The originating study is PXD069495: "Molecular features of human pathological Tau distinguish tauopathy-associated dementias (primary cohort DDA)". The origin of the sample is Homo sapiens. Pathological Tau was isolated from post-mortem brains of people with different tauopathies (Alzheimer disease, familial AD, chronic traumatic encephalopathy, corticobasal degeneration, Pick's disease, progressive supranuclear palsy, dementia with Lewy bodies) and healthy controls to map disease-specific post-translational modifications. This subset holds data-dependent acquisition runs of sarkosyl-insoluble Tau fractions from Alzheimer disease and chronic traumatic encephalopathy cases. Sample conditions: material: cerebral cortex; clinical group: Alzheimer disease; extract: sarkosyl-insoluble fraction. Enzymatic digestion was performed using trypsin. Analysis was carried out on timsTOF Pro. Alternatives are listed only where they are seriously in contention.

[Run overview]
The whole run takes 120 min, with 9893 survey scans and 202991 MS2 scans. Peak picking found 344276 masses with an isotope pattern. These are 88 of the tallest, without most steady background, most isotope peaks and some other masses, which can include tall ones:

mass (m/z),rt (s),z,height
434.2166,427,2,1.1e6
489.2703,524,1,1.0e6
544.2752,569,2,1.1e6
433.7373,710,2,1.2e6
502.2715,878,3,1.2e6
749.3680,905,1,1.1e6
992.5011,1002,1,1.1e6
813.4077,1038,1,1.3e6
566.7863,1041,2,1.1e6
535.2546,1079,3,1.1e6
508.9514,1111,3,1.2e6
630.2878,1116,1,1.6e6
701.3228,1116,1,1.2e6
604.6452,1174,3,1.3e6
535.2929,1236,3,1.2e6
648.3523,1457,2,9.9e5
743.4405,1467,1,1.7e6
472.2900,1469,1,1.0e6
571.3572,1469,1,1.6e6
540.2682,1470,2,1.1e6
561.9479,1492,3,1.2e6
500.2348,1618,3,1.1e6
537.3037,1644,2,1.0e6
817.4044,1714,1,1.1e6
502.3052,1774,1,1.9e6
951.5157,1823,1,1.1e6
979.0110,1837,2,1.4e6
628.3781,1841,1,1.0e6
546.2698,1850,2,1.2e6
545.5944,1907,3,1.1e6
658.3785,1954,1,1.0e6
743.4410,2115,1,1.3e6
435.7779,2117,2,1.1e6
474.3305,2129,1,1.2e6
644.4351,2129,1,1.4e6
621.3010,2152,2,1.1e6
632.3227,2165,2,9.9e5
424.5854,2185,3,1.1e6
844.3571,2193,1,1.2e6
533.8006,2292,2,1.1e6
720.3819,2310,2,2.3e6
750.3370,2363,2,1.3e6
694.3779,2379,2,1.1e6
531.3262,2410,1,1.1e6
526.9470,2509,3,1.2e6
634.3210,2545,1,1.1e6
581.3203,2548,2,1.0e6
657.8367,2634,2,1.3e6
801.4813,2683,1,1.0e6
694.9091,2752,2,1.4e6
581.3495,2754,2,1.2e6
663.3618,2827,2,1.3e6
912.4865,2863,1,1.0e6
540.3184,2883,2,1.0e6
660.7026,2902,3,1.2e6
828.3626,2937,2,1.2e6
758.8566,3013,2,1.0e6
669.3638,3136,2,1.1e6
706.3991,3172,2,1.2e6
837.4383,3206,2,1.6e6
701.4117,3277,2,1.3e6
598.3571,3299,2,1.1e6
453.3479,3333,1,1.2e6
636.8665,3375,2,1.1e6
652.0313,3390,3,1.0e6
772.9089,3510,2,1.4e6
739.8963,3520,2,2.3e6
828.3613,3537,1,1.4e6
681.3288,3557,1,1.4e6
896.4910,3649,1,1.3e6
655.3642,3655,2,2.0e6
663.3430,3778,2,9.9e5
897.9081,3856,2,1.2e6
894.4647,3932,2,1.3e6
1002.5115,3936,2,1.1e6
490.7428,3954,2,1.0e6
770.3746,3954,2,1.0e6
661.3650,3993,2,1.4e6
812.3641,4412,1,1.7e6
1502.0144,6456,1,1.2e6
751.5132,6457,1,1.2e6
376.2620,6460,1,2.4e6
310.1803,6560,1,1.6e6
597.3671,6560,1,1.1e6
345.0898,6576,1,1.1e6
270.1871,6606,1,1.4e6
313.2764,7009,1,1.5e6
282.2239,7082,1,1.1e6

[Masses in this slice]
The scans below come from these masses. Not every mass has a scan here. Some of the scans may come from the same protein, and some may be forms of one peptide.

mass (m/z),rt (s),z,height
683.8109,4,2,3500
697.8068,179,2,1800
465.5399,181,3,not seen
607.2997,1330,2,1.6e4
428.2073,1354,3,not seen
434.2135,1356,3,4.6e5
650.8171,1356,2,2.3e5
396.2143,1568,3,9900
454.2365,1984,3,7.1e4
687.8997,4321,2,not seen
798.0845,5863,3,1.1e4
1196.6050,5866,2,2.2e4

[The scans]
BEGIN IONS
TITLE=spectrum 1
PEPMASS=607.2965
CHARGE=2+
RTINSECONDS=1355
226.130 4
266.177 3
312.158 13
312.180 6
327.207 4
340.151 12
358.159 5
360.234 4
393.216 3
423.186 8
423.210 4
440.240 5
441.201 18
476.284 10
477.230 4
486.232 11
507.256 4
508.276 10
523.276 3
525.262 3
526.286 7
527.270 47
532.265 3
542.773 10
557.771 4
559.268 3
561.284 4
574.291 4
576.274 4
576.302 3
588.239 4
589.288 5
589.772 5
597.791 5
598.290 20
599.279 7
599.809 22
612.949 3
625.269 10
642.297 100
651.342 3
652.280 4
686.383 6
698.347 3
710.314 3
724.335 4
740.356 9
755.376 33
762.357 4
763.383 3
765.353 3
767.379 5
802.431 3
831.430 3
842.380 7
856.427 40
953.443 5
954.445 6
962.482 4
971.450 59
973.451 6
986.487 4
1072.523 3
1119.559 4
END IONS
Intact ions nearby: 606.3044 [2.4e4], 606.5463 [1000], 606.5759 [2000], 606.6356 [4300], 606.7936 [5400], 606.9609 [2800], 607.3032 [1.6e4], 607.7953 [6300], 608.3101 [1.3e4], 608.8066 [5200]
Identified fragments: 642.297 is y5+, 971.450 is y8+, 527.270 is y4+, 856.427 is y7+, 755.376 is y6+, 598.290 is prec-H2O++, 441.201 is b4-H2O+, 340.151 is b3-H2O+, 486.232 is y8++, 625.269 is y5-NH3+, 542.773 is y9++, 312.180 is y2+, 954.445 is y8-NH3+, 358.159 is b3+, 953.443 is y8-H2O+, 440.240 is y3+, 477.230 is y8-H2O++, 423.210 is y3-NH3+
Possible peptides:
* ELDTIDSQHR, near certain
Source protein: Excitatory amino acid transporter 2 (SLC1A2, P43004)

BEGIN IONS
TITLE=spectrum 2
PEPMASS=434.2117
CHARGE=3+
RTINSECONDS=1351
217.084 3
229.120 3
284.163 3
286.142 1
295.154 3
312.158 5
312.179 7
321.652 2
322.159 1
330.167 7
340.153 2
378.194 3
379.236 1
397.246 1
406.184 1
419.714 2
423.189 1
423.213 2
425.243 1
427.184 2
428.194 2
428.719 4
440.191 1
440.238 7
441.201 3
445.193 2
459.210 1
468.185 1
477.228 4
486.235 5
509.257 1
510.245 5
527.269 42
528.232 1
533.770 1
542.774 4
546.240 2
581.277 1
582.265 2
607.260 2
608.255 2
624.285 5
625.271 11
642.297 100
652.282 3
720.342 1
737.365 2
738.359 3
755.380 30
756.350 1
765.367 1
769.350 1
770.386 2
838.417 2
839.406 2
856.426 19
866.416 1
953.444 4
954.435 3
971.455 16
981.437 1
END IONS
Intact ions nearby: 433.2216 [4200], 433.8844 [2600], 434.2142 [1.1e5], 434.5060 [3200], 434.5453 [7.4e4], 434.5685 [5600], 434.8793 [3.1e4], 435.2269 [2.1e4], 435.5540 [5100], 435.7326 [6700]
Against scan 1, the neutral mass is about 87.03 Da heavier. The peaks in common include scan 1's y3+, y4+, y5+, y6+, y7+, y8+, y8++ and y9++. Moved by the same mass: that scan's b3+ to 445.193 (b4+ here).
Identified fragments: 642.297 is y5+, 527.269 is y4+, 755.380 is y6+, 856.426 is y7+, 971.455 is y8+, 625.271 is y5-NH3+, 312.179 is y2+, 330.167 is b3+, 440.238 is y3+, 510.245 is y4-NH3+, 486.235 is y8++, 624.285 is y5-H2O+, 312.158 is b3-H2O+, 428.719 is y7++, 953.444 is y8-H2O+, 477.228 is y8-H2O++, 542.774 is y9++, 738.359 is y6-NH3+, 295.154 is y2-NH3+, 217.084 is b2+, 229.120 is internal LD, 378.194 is y6++, 954.435 is y8-NH3+, 737.365 is y6-H2O+, 419.714 is y7-H2O++, 445.193 is b4+, 423.213 is y3-NH3+, 427.184 is b4-H2O+, 839.406 is y7-NH3+, 838.417 is y7-H2O+, 546.240 is b5+, 321.652 is y5++, 528.232 is b5-H2O+, 468.185 is internal DSQH, 533.770 is y9-H2O++, 509.257 is y4-H2O+, 459.210 is internal ELDT, 756.350 is b7-H2O+
Possible peptides:
* SELDTIDSQHR, near certain
Source protein: Excitatory amino acid transporter 2 (SLC1A2, P43004)

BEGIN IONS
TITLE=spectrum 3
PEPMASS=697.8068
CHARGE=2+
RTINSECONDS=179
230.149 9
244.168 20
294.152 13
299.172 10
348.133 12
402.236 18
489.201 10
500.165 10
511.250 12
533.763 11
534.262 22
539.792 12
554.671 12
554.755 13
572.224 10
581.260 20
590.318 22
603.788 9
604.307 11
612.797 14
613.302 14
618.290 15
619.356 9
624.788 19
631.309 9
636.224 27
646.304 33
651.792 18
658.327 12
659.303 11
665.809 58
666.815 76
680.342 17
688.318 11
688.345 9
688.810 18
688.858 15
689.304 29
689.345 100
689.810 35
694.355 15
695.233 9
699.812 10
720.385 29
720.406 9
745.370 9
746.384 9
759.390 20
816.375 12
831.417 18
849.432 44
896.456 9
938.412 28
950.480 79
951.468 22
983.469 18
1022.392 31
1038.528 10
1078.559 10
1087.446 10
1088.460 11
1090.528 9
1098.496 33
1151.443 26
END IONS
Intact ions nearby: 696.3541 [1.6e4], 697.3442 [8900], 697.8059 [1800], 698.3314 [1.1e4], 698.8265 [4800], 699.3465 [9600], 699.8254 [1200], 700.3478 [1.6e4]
Identified fragments: 689.810 is prec-NH3++ isotope, 1098.496 is y10+, 646.304 is y6+, 1022.392 is b9+, 689.304 is prec-NH3++, 636.224 is b5+, 1151.443 is b10+, 759.390 is y7+, 244.168 is y2+, 983.469 is y9+, 688.810 is prec-H2O++, 618.290 is y11++, 896.456 is y8+
Possible peptides:
* (fo)-MHDSHLGSEEPK, likely
Source protein: Excitatory amino acid transporter 2 (SLC1A2, P43004), if the peptide is right

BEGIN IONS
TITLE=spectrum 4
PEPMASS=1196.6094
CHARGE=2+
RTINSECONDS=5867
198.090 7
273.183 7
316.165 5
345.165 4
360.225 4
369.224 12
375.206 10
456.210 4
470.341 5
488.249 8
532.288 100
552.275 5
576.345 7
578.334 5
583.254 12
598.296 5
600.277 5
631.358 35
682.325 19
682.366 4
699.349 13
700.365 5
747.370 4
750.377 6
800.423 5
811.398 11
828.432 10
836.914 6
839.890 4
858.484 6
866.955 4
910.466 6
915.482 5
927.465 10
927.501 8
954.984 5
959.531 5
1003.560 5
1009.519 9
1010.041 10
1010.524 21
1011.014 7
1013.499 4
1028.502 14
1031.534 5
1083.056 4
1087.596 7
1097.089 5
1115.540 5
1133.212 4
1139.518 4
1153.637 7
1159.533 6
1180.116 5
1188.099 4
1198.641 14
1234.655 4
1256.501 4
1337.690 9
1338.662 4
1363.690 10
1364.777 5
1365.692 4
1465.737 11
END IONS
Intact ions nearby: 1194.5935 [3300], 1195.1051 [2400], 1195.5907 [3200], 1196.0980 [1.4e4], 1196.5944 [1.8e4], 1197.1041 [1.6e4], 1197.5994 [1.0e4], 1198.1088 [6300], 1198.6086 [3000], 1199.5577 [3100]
Identified fragments: 1465.737 is y12+, 811.398 is b7-NH3+, 375.206 is b3+, 828.432 is b7+, 1009.519 is y17++, 1337.690 is y11+, 927.501 is b8+, 576.345 is y5+, 910.466 is b8-NH3+, 1083.056 is y18++, 1188.099 is prec-NH3++
Possible peptides:
* NLFPENLVQAC(pam)FQQIQTVTK, very likely
Source protein: Excitatory amino acid transporter 2 (SLC1A2, P43004)

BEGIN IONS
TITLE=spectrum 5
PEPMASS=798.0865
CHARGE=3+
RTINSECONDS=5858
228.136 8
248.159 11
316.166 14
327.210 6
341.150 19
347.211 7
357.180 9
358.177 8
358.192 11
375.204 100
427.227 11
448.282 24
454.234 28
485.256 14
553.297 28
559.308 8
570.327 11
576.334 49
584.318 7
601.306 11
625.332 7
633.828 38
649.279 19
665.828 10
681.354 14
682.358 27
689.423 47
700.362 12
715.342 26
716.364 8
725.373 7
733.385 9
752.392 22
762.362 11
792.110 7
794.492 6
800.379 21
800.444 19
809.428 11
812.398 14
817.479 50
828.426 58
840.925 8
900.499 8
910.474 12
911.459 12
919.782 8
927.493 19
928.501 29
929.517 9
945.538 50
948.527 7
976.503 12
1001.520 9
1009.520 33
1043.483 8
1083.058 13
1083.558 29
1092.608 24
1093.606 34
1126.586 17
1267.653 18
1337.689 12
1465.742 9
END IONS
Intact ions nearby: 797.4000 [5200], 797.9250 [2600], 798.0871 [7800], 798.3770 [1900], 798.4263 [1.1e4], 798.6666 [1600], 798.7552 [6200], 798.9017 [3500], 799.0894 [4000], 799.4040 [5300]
The same neutral mass as scan 4, in a different charge state and at about the same time. The peaks in common include scan 4's b3+, b7+, b8+, y5+, y11+, y12+, y17++ and y18++.
Identified fragments: 375.204 is b3+, 828.426 is b7+, 817.479 is y7+, 945.538 is y8+, 576.334 is y5+, 689.423 is y6+, 633.828 is y10++, 1009.520 is y17++, 928.501 is y8-NH3+, 1083.558 is y18++ isotope, 553.297 is internal PENLV, 454.234 is internal PENL, 715.342 is b6+, 1092.608 is y9+, 448.282 is y4+, 927.493 is b8+, 800.444 is y7-NH3+, 1126.586 is b10+, 681.354 is internal PENLVQ, 1083.058 is y18++, 1337.689 is y11+, 910.474 is b8-NH3+, 248.159 is y2+, 601.306 is b5+, 1465.742 is y12+, 733.385 is y12++, 357.180 is internal ENL, 358.177 is b3-NH3+, 559.308 is y5-NH3+, 228.136 is b2+, 347.211 is a3+
Possible peptides:
* NLFPENLVQAC(pam)FQQIQTVTK, near certain
Source protein: Excitatory amino acid transporter 2 (SLC1A2, P43004)

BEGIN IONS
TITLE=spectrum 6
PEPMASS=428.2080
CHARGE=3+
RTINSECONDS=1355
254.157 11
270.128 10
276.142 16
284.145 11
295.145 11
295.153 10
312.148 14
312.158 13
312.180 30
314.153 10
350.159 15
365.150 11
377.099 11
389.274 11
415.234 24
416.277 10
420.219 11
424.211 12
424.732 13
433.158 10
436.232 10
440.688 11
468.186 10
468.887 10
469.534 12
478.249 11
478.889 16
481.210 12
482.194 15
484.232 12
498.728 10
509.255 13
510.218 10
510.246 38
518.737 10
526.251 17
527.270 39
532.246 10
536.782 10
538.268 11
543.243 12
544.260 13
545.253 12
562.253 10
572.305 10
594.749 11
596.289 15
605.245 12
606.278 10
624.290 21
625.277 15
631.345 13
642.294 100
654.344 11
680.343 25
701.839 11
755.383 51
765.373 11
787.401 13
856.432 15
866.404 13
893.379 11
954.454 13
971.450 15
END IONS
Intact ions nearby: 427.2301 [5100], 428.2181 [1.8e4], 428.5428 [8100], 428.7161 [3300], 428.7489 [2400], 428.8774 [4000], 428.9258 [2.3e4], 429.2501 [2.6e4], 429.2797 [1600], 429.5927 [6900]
Identified fragments: 642.294 is y5+, 755.383 is y6+, 527.270 is y4+, 510.246 is y4-NH3+, 312.180 is y2+, 624.290 is y5-H2O+, 625.277 is y5-NH3+, 971.450 is b9+, 856.432 is y7+, 509.255 is y4-H2O+, 312.158 is b3+, 468.186 is internal DSQH, 295.153 is y2-NH3+, 510.218 is b5-H2O+
Possible peptides:
* S(-h2o)ELDTIDSQHR, toss-up
* SE(-h2o)LDTIDSQHR, long shot
* SELD(-h2o)TIDSQHR, long shot
Source protein: Excitatory amino acid transporter 2 (SLC1A2, P43004)

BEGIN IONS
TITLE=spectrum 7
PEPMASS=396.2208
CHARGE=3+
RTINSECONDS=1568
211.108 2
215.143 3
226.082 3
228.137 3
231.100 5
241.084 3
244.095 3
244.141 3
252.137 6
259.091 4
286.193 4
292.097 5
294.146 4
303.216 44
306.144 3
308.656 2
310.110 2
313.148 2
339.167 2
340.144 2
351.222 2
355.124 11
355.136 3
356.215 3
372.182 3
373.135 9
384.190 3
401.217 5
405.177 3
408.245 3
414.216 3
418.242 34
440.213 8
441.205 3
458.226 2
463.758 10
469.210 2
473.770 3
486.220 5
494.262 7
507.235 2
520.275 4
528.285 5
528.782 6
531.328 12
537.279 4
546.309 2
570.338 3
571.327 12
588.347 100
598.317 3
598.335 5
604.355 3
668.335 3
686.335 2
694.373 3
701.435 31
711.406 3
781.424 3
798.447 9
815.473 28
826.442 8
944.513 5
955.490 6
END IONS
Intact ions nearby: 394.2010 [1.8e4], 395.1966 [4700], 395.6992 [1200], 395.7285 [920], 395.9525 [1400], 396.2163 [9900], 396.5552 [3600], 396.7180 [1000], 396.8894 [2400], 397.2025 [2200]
Identified fragments: 588.347 is y5+, 303.216 is y2+, 418.242 is y3+, 701.435 is y6+, 815.473 is y7+, 531.328 is y4+, 571.327 is y5-NH3+, 355.124 is internal EEN-H2O, 463.758 is y8-H2O++, 798.447 is y7-NH3+, 373.135 is internal EEN, 528.782 is y9-H2O++ isotope, 944.513 is y8+, 231.100 is internal EE-CO, 486.220 is b4+, 401.217 is y3-NH3+, 528.285 is y9-H2O++, 537.279 is y9++, 259.091 is internal EE, 372.182 is b3+, 215.143 is a2+, 244.095 is internal EN, 228.137 is internal NL, 241.084 is internal EE-H2O, 408.245 is y7++, 226.082 is internal EN-H2O, 570.338 is y5-H2O+, 351.222 is y6++, 458.226 is a4+
Possible peptides:
* LEENLGIDKR, near certain
Source protein: Excitatory amino acid transporter 2 (SLC1A2, P43004)

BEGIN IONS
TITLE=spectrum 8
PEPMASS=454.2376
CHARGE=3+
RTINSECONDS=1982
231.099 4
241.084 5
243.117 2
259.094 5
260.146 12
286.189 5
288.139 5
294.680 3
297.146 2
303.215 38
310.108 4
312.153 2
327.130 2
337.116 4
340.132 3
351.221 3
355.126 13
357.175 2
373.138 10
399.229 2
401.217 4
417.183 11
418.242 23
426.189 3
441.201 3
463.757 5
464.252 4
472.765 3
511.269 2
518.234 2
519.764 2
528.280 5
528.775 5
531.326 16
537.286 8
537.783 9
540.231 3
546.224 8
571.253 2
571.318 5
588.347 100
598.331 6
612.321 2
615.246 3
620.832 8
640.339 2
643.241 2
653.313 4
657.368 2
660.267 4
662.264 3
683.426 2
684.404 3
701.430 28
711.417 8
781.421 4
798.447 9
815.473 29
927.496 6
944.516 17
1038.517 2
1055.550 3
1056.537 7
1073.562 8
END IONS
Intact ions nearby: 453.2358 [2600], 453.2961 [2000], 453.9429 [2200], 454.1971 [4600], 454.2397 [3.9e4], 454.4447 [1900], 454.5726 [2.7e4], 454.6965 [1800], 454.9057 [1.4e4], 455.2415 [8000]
Compared with scan 7, the neutral mass is about 174.05 Da heavier. Recurring here: that scan's y3+, y4+, y5+, y6+, y6++, y7+, y8+ and y9++. Moved by the same mass: that scan's b3+ to 546.224 (b4+ here), b4+ to 660.267 (b5+ here).
Identified fragments: 588.347 is y5+, 303.215 is y2+, 815.473 is y7+, 701.430 is y6+, 418.242 is y3+, 944.516 is y8+, 531.326 is y4+, 355.126 is internal EEN-H2O, 260.146 is a2+, 417.183 is b3+, 373.138 is internal EEN, 798.447 is y7-NH3+, 537.783 is y9++ isotope, 1073.562 is y9+, 537.286 is y9++, 546.224 is b4+, 1056.537 is y9-NH3+, 927.496 is y8-NH3+, 528.280 is y9-H2O++, 528.775 is y9-NH3++, 463.757 is y8-H2O++, 241.084 is internal EE-H2O, 259.094 is internal EE, 288.139 is b2+, 286.189 is y2-NH3+, 571.318 is y5-NH3+, 464.252 is y8-NH3++, 660.267 is b5+, 231.099 is internal EE-CO, 401.217 is y3-NH3+, 684.404 is y6-NH3+, 294.680 is y5++, 351.221 is y6++, 1055.550 is y9-H2O+, 472.765 is y8++, 643.241 is b5-NH3+, 683.426 is y6-H2O+, 357.175 is internal ENL
Possible peptides:
* C(pam)LEENLGIDKR, near certain
Source protein: Excitatory amino acid transporter 2 (SLC1A2, P43004)

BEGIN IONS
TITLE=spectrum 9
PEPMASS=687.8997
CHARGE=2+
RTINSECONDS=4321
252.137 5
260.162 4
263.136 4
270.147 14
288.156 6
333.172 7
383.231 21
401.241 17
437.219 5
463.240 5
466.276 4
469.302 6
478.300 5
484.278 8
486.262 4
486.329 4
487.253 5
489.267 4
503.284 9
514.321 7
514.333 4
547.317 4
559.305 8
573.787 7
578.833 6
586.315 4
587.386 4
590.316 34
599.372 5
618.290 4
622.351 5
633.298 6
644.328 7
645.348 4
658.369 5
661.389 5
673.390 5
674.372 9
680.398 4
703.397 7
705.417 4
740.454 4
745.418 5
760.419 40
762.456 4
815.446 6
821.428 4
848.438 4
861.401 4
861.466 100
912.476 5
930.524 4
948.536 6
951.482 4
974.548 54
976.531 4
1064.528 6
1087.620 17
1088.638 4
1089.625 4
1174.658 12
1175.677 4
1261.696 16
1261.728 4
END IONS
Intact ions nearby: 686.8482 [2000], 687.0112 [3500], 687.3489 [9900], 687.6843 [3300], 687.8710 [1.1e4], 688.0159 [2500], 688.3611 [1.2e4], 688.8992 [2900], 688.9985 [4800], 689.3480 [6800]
Identified fragments: 861.466 is y9+, 974.548 is y10+, 760.419 is y8+, 590.316 is y6+, 383.231 is b4-H2O+, 401.241 is b4+, 1087.620 is y11+, 1261.696 is y13+, 270.147 is b3-H2O+, 1174.658 is y12+, 503.284 is y5+, 703.397 is y7+, 333.172 is y3+, 514.321 is b5+, 578.833 is y12-H2O++, 288.156 is b3+, 622.351 is y13-H2O++, 486.329 is a5+, 260.162 is a3+, 486.262 is y5-NH3+
Possible peptides:
* ISSLITGLSGLDAK, near certain
Source protein: Excitatory amino acid transporter 2 (SLC1A2, P43004)

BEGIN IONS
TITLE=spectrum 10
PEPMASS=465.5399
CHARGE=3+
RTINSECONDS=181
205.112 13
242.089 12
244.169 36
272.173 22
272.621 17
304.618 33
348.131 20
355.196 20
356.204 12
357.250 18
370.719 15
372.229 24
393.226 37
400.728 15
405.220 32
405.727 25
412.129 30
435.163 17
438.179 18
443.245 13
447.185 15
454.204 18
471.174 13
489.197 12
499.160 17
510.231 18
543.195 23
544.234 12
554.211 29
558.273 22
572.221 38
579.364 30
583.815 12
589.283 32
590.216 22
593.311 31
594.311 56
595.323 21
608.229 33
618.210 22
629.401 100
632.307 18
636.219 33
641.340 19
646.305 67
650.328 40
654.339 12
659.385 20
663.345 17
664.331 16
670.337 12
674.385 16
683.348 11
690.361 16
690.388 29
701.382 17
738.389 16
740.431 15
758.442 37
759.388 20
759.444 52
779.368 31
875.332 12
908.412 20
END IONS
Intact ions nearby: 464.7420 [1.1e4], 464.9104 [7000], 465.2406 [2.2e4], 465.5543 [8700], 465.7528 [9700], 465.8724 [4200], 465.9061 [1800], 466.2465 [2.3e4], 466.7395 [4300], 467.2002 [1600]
Identified fragments: 646.305 is y6+, 244.169 is y2+, 636.219 is b5+, 608.229 is a5+, 589.283 is y5+, 412.129 is b3+, 618.210 is b5-H2O+, 355.196 is y3-H2O+, 759.388 is y7+, 438.179 is b8-H2O++, 499.160 is b4+, 447.185 is b8++
Possible peptides:
* (fo)-MHDSHLGSEEPK, very likely
Source protein: Excitatory amino acid transporter 2 (SLC1A2, P43004)

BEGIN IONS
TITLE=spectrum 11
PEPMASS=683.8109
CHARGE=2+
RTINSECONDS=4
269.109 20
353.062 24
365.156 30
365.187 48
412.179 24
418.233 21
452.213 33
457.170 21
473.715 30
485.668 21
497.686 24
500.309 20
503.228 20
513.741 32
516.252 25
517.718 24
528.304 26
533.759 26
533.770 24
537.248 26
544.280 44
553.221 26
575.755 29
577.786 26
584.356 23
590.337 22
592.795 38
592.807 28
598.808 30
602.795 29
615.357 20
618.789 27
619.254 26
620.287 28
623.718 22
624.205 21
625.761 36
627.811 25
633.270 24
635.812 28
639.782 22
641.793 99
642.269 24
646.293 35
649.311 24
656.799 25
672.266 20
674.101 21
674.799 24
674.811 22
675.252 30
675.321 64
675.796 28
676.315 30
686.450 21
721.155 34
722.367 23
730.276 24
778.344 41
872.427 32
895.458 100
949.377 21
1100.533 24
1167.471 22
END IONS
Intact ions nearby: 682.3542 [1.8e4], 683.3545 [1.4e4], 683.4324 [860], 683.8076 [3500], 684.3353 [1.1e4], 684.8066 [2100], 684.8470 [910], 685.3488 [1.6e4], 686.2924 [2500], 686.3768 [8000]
Identified fragments: 778.344 is b7+, 646.293 is y6+, 553.221 is b10-H2O++, 674.799 is prec-H2O++, 269.109 is b2+
Possible peptides:
* MHDSHLGSEEPK, very likely
Source protein: Excitatory amino acid transporter 2 (SLC1A2, P43004)

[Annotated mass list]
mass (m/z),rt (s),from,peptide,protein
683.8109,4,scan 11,MHDSHLGSEEPK,SLC1A2
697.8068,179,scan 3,(fo)-MHDSHLGSEEPK (uncertain),"SLC1A2, if the peptide is right"
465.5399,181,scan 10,(fo)-MHDSHLGSEEPK,SLC1A2
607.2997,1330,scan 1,ELDTIDSQHR,SLC1A2
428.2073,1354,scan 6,S(-h2o)ELDTIDSQHR (site uncertain),SLC1A2
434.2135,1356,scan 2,SELDTIDSQHR,SLC1A2
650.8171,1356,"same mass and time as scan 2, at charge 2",SELDTIDSQHR,SLC1A2
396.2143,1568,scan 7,LEENLGIDKR,SLC1A2
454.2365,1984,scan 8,C(pam)LEENLGIDKR,SLC1A2
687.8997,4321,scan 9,ISSLITGLSGLDAK,SLC1A2
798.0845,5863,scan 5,NLFPENLVQAC(pam)FQQIQTVTK,SLC1A2
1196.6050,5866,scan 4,NLFPENLVQAC(pam)FQQIQTVTK,SLC1A2

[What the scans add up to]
- Scans 1, 2, 4, 5, 6, 7, 8, 9, 10 and 11: 7 peptides of Excitatory amino acid transporter 2 (SLC1A2, P43004). These scans cover residues 18-29, 98-111, 174-193, 374-384 and 499-509 of its 574 residues. Scan 3 may belong here too.